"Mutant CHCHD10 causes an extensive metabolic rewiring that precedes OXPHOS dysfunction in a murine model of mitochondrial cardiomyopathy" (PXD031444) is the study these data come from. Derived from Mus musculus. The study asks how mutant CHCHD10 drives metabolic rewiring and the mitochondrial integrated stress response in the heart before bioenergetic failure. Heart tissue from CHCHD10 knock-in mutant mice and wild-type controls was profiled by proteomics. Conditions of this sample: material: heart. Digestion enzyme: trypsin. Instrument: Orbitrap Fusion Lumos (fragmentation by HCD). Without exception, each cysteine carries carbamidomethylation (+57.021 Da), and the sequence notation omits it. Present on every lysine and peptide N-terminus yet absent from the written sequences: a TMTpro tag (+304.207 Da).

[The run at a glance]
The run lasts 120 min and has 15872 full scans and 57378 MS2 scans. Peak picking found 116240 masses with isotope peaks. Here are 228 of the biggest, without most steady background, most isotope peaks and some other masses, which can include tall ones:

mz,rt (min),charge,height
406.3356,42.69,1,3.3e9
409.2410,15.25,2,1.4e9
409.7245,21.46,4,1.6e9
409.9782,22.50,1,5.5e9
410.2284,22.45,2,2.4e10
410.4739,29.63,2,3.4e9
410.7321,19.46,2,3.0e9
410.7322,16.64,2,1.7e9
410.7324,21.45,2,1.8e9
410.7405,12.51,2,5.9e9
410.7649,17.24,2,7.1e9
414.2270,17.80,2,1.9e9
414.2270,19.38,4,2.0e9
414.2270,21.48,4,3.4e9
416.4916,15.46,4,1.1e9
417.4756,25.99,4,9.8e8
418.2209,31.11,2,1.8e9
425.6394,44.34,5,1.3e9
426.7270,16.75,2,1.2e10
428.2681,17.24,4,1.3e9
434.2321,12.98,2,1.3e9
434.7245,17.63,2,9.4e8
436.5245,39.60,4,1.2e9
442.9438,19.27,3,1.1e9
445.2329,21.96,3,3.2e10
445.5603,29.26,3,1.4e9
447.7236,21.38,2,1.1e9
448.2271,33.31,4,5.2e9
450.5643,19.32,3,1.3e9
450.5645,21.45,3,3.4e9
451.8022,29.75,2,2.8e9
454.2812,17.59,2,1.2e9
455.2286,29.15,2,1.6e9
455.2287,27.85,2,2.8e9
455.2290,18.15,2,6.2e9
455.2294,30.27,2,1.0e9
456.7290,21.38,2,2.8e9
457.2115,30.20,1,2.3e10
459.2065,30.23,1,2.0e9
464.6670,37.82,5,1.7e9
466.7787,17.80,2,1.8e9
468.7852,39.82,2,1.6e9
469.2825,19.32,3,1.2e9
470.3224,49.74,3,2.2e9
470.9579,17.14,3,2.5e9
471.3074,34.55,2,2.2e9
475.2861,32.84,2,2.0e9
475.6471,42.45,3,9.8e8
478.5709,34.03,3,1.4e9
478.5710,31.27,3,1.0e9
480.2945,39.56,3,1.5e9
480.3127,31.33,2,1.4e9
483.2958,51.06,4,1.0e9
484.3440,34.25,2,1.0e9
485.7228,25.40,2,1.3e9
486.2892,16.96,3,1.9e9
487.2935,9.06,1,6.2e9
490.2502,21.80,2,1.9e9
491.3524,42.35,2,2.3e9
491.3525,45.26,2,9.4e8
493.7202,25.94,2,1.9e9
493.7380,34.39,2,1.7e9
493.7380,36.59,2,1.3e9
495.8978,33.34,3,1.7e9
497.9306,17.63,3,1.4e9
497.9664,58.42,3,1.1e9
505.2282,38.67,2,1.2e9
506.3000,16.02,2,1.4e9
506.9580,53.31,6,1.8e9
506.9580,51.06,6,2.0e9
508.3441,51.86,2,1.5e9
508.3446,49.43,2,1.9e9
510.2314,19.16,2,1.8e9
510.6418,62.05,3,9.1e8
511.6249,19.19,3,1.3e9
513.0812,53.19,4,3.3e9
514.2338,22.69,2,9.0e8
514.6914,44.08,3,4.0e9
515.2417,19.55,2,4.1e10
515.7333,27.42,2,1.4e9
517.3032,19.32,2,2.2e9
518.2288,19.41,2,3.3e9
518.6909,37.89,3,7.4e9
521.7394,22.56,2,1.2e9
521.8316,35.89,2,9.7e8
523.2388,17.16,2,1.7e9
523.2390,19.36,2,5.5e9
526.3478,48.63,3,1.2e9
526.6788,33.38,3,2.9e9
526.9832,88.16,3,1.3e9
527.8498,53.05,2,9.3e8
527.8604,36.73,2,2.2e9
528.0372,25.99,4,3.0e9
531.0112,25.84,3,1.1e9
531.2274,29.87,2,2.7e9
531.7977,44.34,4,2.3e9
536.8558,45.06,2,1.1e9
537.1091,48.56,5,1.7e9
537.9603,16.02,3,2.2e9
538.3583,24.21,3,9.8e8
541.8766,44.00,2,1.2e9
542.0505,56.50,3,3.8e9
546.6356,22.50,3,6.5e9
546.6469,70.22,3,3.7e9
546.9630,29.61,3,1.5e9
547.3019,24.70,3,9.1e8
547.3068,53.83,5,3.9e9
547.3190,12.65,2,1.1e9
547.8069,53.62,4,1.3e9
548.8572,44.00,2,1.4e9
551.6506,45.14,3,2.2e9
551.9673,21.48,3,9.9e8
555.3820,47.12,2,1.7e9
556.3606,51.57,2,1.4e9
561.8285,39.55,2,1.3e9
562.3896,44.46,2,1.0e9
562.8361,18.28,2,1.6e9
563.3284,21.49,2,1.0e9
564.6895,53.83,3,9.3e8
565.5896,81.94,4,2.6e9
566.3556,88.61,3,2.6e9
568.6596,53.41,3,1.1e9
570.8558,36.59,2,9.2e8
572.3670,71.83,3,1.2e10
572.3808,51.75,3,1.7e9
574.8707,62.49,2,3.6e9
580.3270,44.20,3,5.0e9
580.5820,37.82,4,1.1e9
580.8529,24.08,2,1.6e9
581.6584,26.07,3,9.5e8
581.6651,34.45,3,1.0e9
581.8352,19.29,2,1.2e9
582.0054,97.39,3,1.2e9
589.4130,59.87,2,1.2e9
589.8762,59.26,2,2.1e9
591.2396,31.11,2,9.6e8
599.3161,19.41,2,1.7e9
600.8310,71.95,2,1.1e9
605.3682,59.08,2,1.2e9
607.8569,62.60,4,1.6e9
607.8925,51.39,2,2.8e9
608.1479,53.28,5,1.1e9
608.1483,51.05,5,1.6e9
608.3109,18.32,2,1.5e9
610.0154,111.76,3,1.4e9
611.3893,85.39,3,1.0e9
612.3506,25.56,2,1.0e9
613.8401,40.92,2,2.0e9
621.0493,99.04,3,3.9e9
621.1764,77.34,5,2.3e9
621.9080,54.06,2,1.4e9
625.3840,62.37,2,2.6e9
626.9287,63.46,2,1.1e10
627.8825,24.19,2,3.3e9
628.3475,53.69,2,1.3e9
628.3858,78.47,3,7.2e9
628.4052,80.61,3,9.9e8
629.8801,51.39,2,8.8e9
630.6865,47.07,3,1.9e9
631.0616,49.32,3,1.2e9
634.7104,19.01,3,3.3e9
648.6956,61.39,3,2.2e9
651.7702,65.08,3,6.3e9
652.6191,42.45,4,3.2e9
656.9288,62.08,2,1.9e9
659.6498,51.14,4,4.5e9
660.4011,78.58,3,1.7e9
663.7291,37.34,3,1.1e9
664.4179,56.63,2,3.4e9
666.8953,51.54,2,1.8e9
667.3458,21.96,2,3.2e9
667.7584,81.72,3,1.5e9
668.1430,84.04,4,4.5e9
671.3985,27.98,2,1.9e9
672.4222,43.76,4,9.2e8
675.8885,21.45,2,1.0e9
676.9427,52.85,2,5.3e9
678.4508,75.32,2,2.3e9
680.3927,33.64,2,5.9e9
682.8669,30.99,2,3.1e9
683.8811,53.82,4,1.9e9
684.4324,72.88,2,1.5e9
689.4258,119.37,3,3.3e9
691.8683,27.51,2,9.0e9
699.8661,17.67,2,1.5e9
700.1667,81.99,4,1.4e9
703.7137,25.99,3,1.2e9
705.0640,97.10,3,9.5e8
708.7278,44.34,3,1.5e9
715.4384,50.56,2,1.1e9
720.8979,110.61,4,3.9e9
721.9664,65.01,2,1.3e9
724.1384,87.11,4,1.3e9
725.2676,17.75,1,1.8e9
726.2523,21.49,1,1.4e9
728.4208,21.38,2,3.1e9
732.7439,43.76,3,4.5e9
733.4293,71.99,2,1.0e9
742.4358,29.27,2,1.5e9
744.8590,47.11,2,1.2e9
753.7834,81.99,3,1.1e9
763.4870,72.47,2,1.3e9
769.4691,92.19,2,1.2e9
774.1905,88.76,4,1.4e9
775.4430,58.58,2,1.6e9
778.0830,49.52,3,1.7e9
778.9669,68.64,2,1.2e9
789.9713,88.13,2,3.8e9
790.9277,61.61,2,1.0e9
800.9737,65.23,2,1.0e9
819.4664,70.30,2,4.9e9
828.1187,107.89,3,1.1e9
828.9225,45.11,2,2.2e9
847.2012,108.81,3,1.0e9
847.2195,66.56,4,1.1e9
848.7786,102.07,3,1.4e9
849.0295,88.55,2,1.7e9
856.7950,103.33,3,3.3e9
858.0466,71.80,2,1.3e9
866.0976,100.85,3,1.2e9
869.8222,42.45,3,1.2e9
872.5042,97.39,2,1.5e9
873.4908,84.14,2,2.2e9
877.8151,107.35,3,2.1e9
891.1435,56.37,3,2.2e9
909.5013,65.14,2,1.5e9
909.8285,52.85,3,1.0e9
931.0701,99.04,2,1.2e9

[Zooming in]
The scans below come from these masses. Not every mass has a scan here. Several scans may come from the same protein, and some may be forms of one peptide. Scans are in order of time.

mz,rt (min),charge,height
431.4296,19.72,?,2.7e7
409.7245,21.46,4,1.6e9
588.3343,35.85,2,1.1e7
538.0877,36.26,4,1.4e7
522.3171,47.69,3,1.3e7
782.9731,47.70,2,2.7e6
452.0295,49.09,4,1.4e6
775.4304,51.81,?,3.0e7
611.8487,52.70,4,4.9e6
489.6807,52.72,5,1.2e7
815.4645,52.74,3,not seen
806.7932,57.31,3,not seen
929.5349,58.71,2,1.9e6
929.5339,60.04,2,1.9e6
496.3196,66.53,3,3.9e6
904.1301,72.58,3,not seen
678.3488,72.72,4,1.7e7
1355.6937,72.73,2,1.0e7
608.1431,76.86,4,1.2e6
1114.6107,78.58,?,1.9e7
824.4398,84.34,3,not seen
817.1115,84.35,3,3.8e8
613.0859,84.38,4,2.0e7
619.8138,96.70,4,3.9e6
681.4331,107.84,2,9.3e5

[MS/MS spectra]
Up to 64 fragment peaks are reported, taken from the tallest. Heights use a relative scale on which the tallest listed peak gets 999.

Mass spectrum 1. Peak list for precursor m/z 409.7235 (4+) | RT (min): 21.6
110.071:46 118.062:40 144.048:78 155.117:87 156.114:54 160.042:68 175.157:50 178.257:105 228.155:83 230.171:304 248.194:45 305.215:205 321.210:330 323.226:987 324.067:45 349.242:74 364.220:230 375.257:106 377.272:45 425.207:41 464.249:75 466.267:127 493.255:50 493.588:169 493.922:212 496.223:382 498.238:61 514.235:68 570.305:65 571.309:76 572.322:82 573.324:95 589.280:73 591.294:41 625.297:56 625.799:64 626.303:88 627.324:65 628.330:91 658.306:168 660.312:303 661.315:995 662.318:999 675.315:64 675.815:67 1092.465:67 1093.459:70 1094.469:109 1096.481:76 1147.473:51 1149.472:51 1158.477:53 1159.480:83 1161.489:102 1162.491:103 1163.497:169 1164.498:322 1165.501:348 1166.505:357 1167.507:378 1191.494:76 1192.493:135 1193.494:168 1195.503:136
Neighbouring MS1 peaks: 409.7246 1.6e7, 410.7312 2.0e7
Putative peptide: none found

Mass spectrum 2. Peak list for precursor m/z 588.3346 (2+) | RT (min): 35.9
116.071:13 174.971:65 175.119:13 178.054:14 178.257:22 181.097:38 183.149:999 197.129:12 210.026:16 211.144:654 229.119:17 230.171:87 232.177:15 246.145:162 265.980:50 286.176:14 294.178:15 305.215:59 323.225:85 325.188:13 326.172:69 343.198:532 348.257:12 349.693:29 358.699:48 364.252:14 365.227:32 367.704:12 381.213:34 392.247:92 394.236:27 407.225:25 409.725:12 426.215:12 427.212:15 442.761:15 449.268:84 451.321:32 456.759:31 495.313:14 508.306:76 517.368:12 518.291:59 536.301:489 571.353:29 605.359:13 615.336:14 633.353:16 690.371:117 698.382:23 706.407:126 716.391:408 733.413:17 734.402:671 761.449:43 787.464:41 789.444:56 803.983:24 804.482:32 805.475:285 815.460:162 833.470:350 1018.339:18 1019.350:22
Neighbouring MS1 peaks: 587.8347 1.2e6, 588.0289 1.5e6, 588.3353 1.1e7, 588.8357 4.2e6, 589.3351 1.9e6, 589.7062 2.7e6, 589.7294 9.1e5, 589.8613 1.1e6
Putative peptide: SGSPTVPIN
Chance of being right: 0.99
Protein: a variant or close relative of Calcium/calmodulin-dependent protein kinase type II subunit delta (Camk2d, Q6PHZ2)
Annotation: 183.15 -> internal PI-28, 197.13 -> internal VP, 211.14 -> internal PI, 229.12 -> y2-17, 246.15 -> y2, 305.22 -> whole tag, 325.19 -> y3-18, 326.17 -> y3-17, 343.20 -> y3, 364.25 -> a1, 392.25 -> b1, 449.27 -> b2, 508.31 -> a3, 518.29 -> b3-18, 536.30 -> b3, 605.36 -> a4, 633.35 -> b4, 706.41 -> a5, 716.39 -> b5-18, 734.40 -> b5, 805.48 -> a6, 815.46 -> b6-18, 833.47 -> b6

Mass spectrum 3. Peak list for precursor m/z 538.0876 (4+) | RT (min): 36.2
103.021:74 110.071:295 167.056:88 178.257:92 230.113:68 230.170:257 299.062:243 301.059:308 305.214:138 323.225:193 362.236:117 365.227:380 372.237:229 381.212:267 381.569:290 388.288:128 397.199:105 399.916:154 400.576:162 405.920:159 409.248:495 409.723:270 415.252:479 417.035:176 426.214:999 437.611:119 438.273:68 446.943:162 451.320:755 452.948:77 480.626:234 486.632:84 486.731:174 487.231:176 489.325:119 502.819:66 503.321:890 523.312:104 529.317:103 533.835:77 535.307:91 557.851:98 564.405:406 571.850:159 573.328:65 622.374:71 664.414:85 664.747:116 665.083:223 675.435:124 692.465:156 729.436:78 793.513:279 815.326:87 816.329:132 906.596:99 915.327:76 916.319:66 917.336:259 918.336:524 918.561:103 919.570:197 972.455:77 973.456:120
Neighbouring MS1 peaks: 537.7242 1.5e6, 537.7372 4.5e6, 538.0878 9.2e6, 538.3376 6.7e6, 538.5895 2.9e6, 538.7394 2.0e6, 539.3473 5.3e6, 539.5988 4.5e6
Putative peptide: GPNKHTLTQIK
Chance of being right: 0.99
Protein: T-complex protein 1 subunit zeta (Cct6a, P80317)
Annotation: 110.07 -> imm H, 305.21 -> whole tag, 362.24 -> b1, 381.57 -> b5(3+), 415.25 -> b6(3+), 451.32 -> y1, 452.95 -> b7(3+), 486.63 -> b8(3+), 503.32 -> b4(2+), 529.32 -> b9(3+), 533.84 -> precursor-17(4+), 564.41 -> y2, 571.85 -> b5(2+), 573.33 -> b3, 622.37 -> b6(2+), 675.44 -> y3-17, 692.47 -> y3, 729.44 -> b8(2+), 793.51 -> y4, 906.60 -> y5

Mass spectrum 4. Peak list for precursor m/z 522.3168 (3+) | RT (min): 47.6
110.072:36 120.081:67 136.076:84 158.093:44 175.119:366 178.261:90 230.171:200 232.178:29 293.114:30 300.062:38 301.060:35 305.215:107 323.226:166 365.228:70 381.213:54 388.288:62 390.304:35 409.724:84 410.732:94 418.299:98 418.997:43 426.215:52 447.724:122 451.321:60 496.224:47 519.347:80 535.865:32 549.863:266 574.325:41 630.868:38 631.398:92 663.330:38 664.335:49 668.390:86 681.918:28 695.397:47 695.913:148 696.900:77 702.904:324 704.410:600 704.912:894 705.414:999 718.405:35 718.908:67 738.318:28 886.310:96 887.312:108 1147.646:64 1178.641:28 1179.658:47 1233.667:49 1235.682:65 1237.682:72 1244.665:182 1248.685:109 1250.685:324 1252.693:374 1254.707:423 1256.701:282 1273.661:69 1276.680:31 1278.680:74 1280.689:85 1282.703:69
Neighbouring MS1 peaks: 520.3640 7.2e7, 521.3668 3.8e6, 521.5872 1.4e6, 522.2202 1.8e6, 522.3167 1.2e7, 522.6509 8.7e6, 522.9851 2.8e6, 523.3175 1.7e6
Putative peptide: LTFKYER
Chance of being right: 0.99
Protein: Glutamate dehydrogenase 1, mitochondrial (Glud1, P26443)
Annotation: 120.08 -> imm F, 136.08 -> imm Y, 158.09 -> y1-17, 175.12 -> y1, 305.22 -> whole tag, 390.30 -> a1, 418.30 -> b1, 519.35 -> b2, 549.86 -> b4(2+), 574.33 -> y6(2+), 631.40 -> b5(2+), 695.91 -> b6(2+), 1147.65 -> y6

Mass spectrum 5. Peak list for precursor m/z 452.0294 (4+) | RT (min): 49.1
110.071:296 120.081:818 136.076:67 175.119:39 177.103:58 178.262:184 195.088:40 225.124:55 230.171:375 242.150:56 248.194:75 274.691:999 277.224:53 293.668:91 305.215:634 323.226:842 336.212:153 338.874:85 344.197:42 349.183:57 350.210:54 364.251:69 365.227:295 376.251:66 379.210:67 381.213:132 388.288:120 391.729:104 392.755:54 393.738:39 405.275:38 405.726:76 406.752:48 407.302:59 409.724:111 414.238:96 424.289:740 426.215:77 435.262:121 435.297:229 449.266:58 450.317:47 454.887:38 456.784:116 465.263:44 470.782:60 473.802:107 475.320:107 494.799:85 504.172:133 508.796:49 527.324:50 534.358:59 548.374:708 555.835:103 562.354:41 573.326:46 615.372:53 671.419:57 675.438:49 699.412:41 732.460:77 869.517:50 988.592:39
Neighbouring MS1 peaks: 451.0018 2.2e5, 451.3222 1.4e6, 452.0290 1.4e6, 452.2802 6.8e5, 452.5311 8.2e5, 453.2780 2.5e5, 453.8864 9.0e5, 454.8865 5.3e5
Putative peptide: unidentified

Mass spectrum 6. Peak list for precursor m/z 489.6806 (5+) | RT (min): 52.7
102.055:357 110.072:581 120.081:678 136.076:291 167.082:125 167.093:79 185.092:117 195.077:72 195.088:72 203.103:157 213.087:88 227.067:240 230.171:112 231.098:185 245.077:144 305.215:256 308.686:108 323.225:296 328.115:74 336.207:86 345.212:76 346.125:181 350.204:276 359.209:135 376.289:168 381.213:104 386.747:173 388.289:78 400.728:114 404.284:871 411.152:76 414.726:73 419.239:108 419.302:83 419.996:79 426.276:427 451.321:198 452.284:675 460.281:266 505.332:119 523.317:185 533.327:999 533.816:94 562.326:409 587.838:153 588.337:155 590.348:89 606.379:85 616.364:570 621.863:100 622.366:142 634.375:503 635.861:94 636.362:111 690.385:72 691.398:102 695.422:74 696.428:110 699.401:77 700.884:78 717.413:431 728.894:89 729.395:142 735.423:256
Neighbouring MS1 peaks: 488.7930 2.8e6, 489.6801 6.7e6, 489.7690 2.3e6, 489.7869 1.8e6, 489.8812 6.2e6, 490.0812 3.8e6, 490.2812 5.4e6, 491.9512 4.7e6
Putative peptide: RILTDYGFEGHPFRK
Chance of being right: 0.99
Protein: NADH dehydrogenase [ubiquinone] iron-sulfur protein 3, mitochondrial (Ndufs3, Q9DCT2)
Annotation: 102.06 -> imm E, 110.07 -> imm H, 120.08 -> imm F, 136.08 -> imm Y, 305.22 -> whole tag, 426.28 -> y4(2+), 451.32 -> y1, 452.28 -> b5(2+), 523.32 -> y6(2+), 533.82 -> b6(2+), 562.33 -> b7(2+), 587.84 -> y7(2+), 588.34 -> y7(2+) iso1, 635.86 -> b8(2+), 636.36 -> b8(2+) iso1, 728.89 -> b10(2+), 729.40 -> b10(2+) iso1

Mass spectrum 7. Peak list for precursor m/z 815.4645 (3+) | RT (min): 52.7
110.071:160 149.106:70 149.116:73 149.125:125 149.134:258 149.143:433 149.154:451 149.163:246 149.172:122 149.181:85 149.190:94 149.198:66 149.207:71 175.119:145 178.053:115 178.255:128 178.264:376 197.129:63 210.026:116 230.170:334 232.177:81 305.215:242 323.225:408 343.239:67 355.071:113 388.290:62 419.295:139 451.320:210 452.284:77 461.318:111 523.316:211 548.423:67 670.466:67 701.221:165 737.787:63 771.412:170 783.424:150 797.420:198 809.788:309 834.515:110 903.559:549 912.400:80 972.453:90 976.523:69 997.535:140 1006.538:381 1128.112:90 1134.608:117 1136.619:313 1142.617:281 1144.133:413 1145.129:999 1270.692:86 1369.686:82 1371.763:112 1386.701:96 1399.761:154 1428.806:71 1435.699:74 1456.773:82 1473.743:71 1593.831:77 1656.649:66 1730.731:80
Same neutral mass as scan 6, in a different charge state and at about the same time. Recurring here: that scan's b5(2+), y1 and y6(2+).
Putative peptide: RILTDYGFEGHPFRK
Chance of being right: 0.99
Protein: NADH dehydrogenase [ubiquinone] iron-sulfur protein 3, mitochondrial (Ndufs3, Q9DCT2)
Annotation: 110.07 -> imm H, 305.22 -> whole tag, 451.32 -> y1, 452.28 -> b5(2+), 461.32 -> b1, 523.32 -> y6(2+), 670.47 -> b3-17, 771.41 -> y10(2+), 797.42 -> b11(2+), 809.79 -> precursor-17(3+), 834.52 -> y4-17, 903.56 -> b5, 997.54 -> b14(2+), 1371.76 -> a9, 1399.76 -> b9, 1456.77 -> b10, 1593.83 -> b11

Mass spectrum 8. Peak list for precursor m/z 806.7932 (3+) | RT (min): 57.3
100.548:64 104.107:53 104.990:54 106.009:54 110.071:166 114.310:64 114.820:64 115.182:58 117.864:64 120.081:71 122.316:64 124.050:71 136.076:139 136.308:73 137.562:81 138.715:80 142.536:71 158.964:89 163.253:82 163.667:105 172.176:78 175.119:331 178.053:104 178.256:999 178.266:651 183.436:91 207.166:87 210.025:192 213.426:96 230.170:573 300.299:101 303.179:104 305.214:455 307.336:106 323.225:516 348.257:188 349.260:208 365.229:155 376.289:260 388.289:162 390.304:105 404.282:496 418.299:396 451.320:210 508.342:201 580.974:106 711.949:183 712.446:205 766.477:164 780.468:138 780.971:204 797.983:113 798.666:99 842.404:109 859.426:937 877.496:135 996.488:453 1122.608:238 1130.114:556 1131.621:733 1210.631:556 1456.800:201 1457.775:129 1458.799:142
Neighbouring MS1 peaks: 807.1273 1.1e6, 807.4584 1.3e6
Putative peptide: ITASEALKHPWICQR
Chance of being right: 0.70
Protein: Calcium/calmodulin-dependent protein kinase type II subunit delta (Camk2d, Q6PHZ2), if the peptide is right
Annotation: 110.07 -> imm H, 175.12 -> y1, 303.18 -> y2, 305.21 -> whole tag, 390.30 -> a1, 418.30 -> b1, 711.95 -> b8(2+), 712.45 -> b8(2+) iso1, 780.47 -> b9(2+), 780.97 -> b9(2+) iso1, 842.40 -> y6-17, 859.43 -> y6, 877.50 -> b6, 996.49 -> y7, 1122.61 -> b14(2+)

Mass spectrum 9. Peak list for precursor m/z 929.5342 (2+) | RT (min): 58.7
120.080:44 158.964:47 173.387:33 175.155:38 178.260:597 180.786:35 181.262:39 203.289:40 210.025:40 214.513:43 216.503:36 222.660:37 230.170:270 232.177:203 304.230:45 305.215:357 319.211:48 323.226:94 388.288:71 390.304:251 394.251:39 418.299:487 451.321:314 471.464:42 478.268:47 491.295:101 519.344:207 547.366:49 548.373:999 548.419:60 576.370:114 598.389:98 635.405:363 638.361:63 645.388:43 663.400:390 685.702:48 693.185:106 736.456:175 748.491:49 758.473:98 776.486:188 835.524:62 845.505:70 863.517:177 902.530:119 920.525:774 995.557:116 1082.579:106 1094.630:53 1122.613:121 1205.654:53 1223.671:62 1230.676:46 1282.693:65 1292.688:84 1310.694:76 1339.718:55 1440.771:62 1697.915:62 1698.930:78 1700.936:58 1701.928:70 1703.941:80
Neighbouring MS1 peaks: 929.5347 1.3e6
Putative peptide: LTGSSLDRWSK
Chance of being right: 0.50
Could also be: LTGSLSDRWSK - 0.40
Two adjacent residues could be the other way round.
Protein: Uncharacterized protein KIAA0825 homolog (Q3UPC7), if the peptide is right
Annotation under the best match: 305.22 -> whole tag, 390.30 -> a1, 418.30 -> b1, 451.32 -> y1, 519.34 -> b2, 548.37 -> a3, 576.37 -> b3, 635.41 -> a4, 645.39 -> b4-18, 663.40 -> b4, 835.52 -> a6, 845.51 -> b6-18, 863.52 -> b6, 920.53 -> precursor-18(2+), 995.56 -> y5, 1282.69 -> y8, 1339.72 -> y9, 1440.77 -> y10

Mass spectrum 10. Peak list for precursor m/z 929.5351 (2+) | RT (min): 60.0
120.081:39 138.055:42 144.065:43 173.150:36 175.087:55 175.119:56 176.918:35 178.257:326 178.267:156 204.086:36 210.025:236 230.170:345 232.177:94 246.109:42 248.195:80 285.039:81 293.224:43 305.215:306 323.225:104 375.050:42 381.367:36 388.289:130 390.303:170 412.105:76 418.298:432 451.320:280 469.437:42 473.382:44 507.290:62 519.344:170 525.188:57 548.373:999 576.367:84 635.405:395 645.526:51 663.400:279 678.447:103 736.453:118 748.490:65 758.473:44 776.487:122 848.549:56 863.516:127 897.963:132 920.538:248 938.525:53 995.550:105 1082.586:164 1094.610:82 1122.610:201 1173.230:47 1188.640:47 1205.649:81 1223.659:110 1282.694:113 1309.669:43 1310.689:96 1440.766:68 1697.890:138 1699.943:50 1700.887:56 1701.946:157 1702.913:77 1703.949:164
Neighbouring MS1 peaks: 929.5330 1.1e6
Putative peptide: LTGSSLDRWSK
Chance of being right: 0.65
Could also be: LTGSLSDRWSK - 0.25
Two adjacent residues could be the other way round.
Protein: Uncharacterized protein KIAA0825 homolog (Q3UPC7), if the peptide is right
Annotation under the best match: 246.11 -> internal TGS, 305.22 -> whole tag, 390.30 -> a1, 418.30 -> b1, 451.32 -> y1, 519.34 -> b2, 548.37 -> a3, 576.37 -> b3, 635.41 -> a4, 663.40 -> b4, 863.52 -> b6, 920.54 -> precursor-18(2+), 995.55 -> y5, 1282.69 -> y8, 1440.77 -> y10

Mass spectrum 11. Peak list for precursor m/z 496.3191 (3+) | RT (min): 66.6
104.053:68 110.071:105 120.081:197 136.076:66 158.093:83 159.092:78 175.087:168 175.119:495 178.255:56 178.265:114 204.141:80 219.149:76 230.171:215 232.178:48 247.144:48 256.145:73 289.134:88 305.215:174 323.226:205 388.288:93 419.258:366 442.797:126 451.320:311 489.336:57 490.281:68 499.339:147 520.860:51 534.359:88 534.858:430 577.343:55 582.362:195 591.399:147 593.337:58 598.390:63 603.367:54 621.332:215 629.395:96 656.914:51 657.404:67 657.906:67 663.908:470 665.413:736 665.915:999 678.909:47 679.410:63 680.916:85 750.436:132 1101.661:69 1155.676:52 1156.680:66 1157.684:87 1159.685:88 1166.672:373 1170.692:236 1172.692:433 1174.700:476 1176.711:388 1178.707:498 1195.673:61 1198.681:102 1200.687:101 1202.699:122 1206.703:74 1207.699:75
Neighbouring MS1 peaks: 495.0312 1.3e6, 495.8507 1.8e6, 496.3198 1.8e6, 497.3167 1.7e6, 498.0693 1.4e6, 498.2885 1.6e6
Putative peptide: KFLALMR
Chance of being right: 0.99
Protein: Vesicle-fusing ATPase (Nsf, P46460)
Annotation: 104.05 -> imm M, 120.08 -> imm F, 158.09 -> y1-17, 175.12 -> y1, 289.13 -> y2-17, 305.22 -> whole tag, 442.80 -> b2(2+), 490.28 -> y4, 499.34 -> b3(2+), 534.86 -> b4(2+), 591.40 -> b5(2+), 603.37 -> y5, 656.91 -> b6(2+), 750.44 -> y6

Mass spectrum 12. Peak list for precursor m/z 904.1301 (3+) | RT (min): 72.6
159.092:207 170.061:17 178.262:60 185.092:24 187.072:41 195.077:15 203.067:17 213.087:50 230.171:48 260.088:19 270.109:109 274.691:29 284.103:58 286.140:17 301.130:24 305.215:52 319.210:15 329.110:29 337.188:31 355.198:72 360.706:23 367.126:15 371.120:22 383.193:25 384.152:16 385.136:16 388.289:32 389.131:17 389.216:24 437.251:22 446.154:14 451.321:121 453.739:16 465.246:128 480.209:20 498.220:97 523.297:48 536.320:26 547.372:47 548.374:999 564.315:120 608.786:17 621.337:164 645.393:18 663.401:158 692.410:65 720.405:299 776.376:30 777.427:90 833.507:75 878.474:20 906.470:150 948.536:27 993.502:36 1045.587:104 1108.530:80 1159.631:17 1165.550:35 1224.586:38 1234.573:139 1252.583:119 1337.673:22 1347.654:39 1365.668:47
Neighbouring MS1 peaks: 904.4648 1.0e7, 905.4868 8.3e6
Putative peptide: CVGVGESDGSIWNPDGIDPK
Chance of being right: 0.99
Protein: Glutamate dehydrogenase 1, mitochondrial (Glud1, P26443)
Annotation: 159.09 -> imm W, 185.09 -> internal PD-28, 187.07 -> internal GE, 203.07 -> internal SD, 213.09 -> internal PD, 260.09 -> internal SDG, 270.11 -> internal PDG, 274.69 -> y2(2+), 286.14 -> internal VGE, 301.13 -> internal WN, 305.22 -> whole tag, 383.19 -> internal PDGI, 384.15 -> internal NPDG, 389.13 -> internal GESD, 437.25 -> a1, 451.32 -> y1, 465.25 -> b1, 498.22 -> internal PDGID, 523.30 -> y7(2+), 536.32 -> a2, 548.37 -> y2, 564.32 -> b2, 621.34 -> b3, 645.39 -> y3-18, 663.40 -> y3, 692.41 -> a4, 720.41 -> b4, 777.43 -> b5, 833.51 -> y5, 878.47 -> a6, 906.47 -> b6, 948.54 -> y6, 993.50 -> b7, 1045.59 -> y7, 1108.53 -> b8, 1159.63 -> y8, 1165.55 -> b9, 1224.59 -> a10, 1234.57 -> b10-18, 1252.58 -> b10, 1337.67 -> a11, 1347.65 -> b11-18, 1365.67 -> b11

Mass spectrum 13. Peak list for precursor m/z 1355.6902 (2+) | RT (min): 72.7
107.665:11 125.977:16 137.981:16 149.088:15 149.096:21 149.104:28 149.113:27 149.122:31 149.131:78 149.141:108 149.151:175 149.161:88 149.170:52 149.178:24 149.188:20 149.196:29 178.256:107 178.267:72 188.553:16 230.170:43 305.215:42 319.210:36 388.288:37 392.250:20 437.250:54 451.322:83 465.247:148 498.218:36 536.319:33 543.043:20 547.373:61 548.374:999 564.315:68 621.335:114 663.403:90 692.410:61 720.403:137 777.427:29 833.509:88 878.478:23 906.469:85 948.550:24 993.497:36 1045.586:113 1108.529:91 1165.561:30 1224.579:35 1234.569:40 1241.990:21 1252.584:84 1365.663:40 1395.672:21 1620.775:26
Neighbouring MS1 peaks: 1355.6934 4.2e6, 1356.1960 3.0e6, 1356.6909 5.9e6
Same neutral mass as scan 12, at another charge and at about the same time. The peaks in common include scan 12's b9, b10, b11, y1, y2, y3, y5 and y7.
Putative peptide: CVGVGESDGSIWNPDGIDPK
Chance of being right: 0.99
Protein: Glutamate dehydrogenase 1, mitochondrial (Glud1, P26443)
Annotation: 305.22 -> whole tag, 437.25 -> a1, 451.32 -> y1, 465.25 -> b1, 498.22 -> internal PDGID, 536.32 -> a2, 548.37 -> y2, 564.32 -> b2, 621.34 -> b3, 663.40 -> y3, 692.41 -> a4, 720.40 -> b4, 777.43 -> b5, 833.51 -> y5, 878.48 -> a6, 906.47 -> b6, 993.50 -> b7, 1045.59 -> y7, 1108.53 -> b8, 1165.56 -> b9, 1234.57 -> b10-18, 1252.58 -> b10, 1365.66 -> b11

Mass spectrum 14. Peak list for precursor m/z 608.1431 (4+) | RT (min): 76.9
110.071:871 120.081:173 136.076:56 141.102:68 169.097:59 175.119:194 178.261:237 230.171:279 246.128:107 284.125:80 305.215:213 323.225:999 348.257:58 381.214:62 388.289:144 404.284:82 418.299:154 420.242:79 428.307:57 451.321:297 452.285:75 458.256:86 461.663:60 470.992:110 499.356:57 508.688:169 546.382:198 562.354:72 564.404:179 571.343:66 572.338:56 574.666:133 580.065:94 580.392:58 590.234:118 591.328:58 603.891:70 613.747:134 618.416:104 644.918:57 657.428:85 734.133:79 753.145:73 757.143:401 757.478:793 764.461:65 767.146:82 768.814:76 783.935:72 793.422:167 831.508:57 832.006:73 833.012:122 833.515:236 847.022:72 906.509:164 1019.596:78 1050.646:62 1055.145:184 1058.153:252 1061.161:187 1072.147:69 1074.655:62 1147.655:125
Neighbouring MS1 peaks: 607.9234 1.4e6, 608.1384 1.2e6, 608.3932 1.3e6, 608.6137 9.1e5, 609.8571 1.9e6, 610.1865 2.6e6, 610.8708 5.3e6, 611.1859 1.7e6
Putative peptide: KLKGAILTTMLATR
Chance of being right: 0.99
Protein: Calcium/calmodulin-dependent protein kinase type II subunit delta (Camk2d, Q6PHZ2) (or a close relative)
Annotation: 175.12 -> y1, 305.22 -> whole tag, 428.31 -> b3(3+), 470.99 -> b5(3+), 508.69 -> b6(3+), 546.38 -> b7(3+), 580.07 -> b8(3+), 591.33 -> y5, 603.89 -> precursor-17(4+), 613.75 -> b9(3+), 657.43 -> b10(3+), 793.42 -> y7, 847.02 -> y13(2+), 906.51 -> y8, 1019.60 -> y9, 1147.66 -> y11

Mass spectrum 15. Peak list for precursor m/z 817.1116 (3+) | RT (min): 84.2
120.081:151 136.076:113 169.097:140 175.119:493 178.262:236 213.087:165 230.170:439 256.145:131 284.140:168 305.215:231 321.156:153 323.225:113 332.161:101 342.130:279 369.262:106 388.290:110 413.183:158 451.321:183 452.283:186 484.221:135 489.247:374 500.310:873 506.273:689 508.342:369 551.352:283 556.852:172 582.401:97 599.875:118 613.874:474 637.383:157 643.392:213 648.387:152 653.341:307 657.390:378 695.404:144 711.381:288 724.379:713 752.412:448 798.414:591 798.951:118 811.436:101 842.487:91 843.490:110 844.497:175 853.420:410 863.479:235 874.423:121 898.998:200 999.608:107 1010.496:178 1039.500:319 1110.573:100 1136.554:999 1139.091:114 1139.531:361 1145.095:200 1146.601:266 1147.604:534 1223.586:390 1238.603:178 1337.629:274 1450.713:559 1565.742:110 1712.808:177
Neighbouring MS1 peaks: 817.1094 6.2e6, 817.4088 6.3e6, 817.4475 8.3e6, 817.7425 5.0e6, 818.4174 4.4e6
Putative peptide: KFDLNSPWEAFPAYR
Chance of being right: 0.99
Protein: NADH dehydrogenase [ubiquinone] iron-sulfur protein 3, mitochondrial (Ndufs3, Q9DCT2)
Annotation: 120.08 -> imm F, 136.08 -> imm Y, 169.10 -> internal PA, 175.12 -> y1, 256.15 -> internal PW-28, 284.14 -> internal PW, 305.22 -> whole tag, 321.16 -> y2-17, 332.16 -> internal PAY, 369.26 -> b1(2+), 413.18 -> internal PWE, 484.22 -> internal PWEA, 489.25 -> y4-17, 500.31 -> b3(2+), 506.27 -> y4, 556.85 -> b4(2+), 613.87 -> b5(2+), 648.39 -> b6-18(2+), 653.34 -> y5, 657.39 -> b6(2+), 724.38 -> y6, 798.95 -> b8(2+), 811.44 -> precursor-17(3+), 853.42 -> y7, 863.48 -> b9(2+), 899.00 -> b10(2+), 999.61 -> b3, 1039.50 -> y8, 1136.55 -> y9, 1223.59 -> y10, 1337.63 -> y11, 1450.71 -> y12, 1565.74 -> y13, 1712.81 -> y14

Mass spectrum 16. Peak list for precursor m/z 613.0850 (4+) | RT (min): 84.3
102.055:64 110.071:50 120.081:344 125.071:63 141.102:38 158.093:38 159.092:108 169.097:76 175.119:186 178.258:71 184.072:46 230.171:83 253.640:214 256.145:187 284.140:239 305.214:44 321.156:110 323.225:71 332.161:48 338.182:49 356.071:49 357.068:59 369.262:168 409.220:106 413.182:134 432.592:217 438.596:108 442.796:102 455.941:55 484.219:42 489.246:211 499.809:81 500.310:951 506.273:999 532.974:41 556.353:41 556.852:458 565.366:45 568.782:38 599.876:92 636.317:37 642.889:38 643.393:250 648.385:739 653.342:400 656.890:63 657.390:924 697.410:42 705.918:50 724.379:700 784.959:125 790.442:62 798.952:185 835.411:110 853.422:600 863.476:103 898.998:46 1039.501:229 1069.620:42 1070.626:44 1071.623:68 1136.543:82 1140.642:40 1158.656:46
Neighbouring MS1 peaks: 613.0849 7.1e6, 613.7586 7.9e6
Same neutral mass as scan 15, in a different charge state and at about the same time. Shared peaks include that scan's b10(2+), y1, y4, y5, y6, y7, y8 and y9.
Putative peptide: KFDLNSPWEAFPAYR
Chance of being right: 0.99
Protein: NADH dehydrogenase [ubiquinone] iron-sulfur protein 3, mitochondrial (Ndufs3, Q9DCT2)
Annotation: 102.06 -> imm E, 120.08 -> imm F, 141.10 -> internal PA-28, 158.09 -> y1-17, 159.09 -> imm W, 169.10 -> internal PA, 175.12 -> y1, 253.64 -> y4(2+), 256.15 -> internal PW-28, 284.14 -> internal PW, 305.21 -> whole tag, 321.16 -> y2-17, 332.16 -> internal PAY, 338.18 -> y2, 369.26 -> b1(2+), 409.22 -> y3, 413.18 -> internal PWE, 442.80 -> b2(2+), 484.22 -> internal PWEA, 489.25 -> y4-17, 500.31 -> b3(2+), 506.27 -> y4, 556.85 -> b4(2+), 568.78 -> y9(2+), 636.32 -> y5-17, 648.39 -> b6-18(2+), 653.34 -> y5, 657.39 -> b6(2+), 697.41 -> b7-17(2+), 705.92 -> b7(2+), 724.38 -> y6, 790.44 -> b8-17(2+), 798.95 -> b8(2+), 835.41 -> y7-18, 853.42 -> y7, 863.48 -> b9(2+), 899.00 -> b10(2+), 1039.50 -> y8, 1136.54 -> y9

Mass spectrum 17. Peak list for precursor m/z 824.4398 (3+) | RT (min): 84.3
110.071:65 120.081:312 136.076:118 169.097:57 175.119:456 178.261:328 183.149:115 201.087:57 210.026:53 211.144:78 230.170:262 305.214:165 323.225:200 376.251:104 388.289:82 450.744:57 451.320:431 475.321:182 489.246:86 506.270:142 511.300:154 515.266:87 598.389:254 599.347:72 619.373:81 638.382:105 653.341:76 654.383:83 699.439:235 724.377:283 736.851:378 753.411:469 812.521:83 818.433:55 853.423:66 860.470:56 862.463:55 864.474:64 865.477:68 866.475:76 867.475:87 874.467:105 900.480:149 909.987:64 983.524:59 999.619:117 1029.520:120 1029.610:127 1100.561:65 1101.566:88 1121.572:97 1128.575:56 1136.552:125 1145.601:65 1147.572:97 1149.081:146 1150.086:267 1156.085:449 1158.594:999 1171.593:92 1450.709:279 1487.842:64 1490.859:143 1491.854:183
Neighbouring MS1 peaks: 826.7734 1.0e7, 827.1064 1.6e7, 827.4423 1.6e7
Against scan 15, this peptide measures about 21.98 Da heavier. Recurring here: that scan's y1, y4, y5, y6, y7, y9 and y12. Moved by the same mass, divided by the ion's charge: that scan's b3(2+) to 511.30, b9(2+) to 874.47, b10(2+) to 909.99.
Putative peptide: KFDLNSPWEAFPAYR and a sodium ion in place of a proton (+21.982 Da), position not fixed by the fragments
Chance of being right: 0.90
Protein: NADH dehydrogenase [ubiquinone] iron-sulfur protein 3, mitochondrial (Ndufs3, Q9DCT2)
Annotation: 120.08 -> imm F, 136.08 -> imm Y, 175.12 -> y1, 305.21 -> whole tag, 489.25 -> y4-17, 506.27 -> y4, 511.30 -> b3(2+), 653.34 -> y5, 724.38 -> y6, 818.43 -> precursor-18(3+), 853.42 -> y7, 874.47 -> b9(2+), 909.99 -> b10(2+), 983.52 -> b11(2+), 1136.55 -> y9, 1450.71 -> y12

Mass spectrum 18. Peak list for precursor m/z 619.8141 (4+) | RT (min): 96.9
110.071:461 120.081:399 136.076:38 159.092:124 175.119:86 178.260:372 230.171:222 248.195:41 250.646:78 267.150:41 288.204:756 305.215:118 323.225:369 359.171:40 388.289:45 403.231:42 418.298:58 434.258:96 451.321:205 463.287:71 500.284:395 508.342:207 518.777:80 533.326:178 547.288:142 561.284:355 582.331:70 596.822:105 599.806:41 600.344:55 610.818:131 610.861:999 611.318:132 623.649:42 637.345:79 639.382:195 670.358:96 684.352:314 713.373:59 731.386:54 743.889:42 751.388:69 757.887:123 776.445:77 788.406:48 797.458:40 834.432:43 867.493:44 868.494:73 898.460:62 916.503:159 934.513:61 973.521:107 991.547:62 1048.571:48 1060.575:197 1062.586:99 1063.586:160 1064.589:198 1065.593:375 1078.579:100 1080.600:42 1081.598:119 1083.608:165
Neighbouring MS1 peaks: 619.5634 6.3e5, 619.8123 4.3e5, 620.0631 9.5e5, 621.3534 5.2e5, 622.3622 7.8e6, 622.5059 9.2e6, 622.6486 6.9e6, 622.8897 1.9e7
Putative peptide: EVWDM[Oxidation]FGVFFFNHPDLR
Chance of being right: 0.90
Protein: NADH dehydrogenase [ubiquinone] iron-sulfur protein 3, mitochondrial (Ndufs3, Q9DCT2)
Annotation: 110.07 -> imm H, 120.08 -> imm F, 159.09 -> imm W, 175.12 -> y1, 250.65 -> y4(2+), 288.20 -> y2, 305.22 -> whole tag, 403.23 -> y3, 434.26 -> b1, 500.28 -> y4, 533.33 -> b2, 637.35 -> y5, 751.39 -> y6, 834.43 -> b4, 898.46 -> y7

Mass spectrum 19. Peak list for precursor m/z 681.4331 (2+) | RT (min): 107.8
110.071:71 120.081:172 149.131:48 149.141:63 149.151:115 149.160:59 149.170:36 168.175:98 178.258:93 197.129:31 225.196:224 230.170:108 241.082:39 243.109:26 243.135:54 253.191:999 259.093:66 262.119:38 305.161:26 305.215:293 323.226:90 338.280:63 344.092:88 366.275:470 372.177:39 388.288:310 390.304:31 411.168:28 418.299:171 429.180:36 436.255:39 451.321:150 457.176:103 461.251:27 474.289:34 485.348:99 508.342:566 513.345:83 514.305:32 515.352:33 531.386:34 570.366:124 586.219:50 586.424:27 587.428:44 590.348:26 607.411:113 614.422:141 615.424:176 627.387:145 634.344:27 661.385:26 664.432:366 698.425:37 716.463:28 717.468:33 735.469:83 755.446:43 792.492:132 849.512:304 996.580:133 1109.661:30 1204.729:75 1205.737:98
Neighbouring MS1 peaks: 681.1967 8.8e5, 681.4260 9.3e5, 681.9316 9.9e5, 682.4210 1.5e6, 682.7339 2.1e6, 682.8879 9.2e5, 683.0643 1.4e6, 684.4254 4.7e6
Putative peptide: APPQGRK
Chance of being right: 0.25
Could also be: ILGQHGK picked at isotope +1 - 0.05
Another sequence also explains some of the peaks.
Protein: Vesicle-fusing ATPase (Nsf, P46460), if the peptide is right
Annotation under the best match: 305.22 -> whole tag, 451.32 -> y1, 570.37 -> b3, 607.41 -> y2, 664.43 -> y3, 698.43 -> b4, 755.45 -> b5, 792.49 -> y4

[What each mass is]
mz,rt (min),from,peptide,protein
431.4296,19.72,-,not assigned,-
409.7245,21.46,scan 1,not assigned,-
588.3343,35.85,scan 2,SGSPTVPIN,a variant or close relative of Camk2d
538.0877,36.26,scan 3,GPNKHTLTQIK,Cct6a
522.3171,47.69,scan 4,LTFKYER,Glud1
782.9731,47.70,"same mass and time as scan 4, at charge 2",LTFKYER,Glud1
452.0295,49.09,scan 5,not assigned,-
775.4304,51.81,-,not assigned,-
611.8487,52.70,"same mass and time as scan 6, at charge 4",RILTDYGFEGHPFRK,Ndufs3
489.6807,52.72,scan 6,RILTDYGFEGHPFRK,Ndufs3
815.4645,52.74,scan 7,RILTDYGFEGHPFRK,Ndufs3
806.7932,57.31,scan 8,ITASEALKHPWICQR (uncertain),"Camk2d, if the peptide is right"
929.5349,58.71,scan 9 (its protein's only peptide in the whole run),LTGSSLDRWSK (only a guess),"Uncharacterized protein KIAA0825 homolog (Q3UPC7), if the peptide is right (rests on one peptide)"
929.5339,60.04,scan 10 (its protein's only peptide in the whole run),LTGSSLDRWSK (uncertain),"Uncharacterized protein KIAA0825 homolog (Q3UPC7), if the peptide is right (rests on one peptide)"
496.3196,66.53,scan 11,KFLALMR,Nsf
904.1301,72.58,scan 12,CVGVGESDGSIWNPDGIDPK,Glud1
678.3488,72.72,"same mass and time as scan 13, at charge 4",CVGVGESDGSIWNPDGIDPK,Glud1
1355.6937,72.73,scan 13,CVGVGESDGSIWNPDGIDPK,Glud1
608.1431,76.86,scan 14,KLKGAILTTMLATR,Camk2d (or a close relative)
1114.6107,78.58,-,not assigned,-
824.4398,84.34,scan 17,KFDLNSPWEAFPAYR with a sodium ion in place of a proton (+21.982 Da); the site is not settled,Ndufs3
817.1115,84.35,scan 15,KFDLNSPWEAFPAYR,Ndufs3
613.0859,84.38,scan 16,KFDLNSPWEAFPAYR,Ndufs3
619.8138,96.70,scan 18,EVWDM[Oxidation]FGVFFFNHPDLR,Ndufs3
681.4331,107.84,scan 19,APPQGRK (only a guess),"Nsf, if the peptide is right"

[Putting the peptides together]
- Scans 2 and 14: 2 peptides of Calcium/calmodulin-dependent protein kinase type II subunit delta (Camk2d, Q6PHZ2) or of its close relatives. Scan 8 may belong here too.
- Scans 4, 12 and 13: 2 peptides of Glutamate dehydrogenase 1, mitochondrial (Glud1, P26443). These scans cover residues 327-346 and 454-460 of its 558 residues.
- Scans 6, 7, 15, 16, 17 and 18: 3 peptides of NADH dehydrogenase [ubiquinone] iron-sulfur protein 3, mitochondrial (Ndufs3, Q9DCT2). These scans cover residues 168-199 and 231-245 of its 263 residues.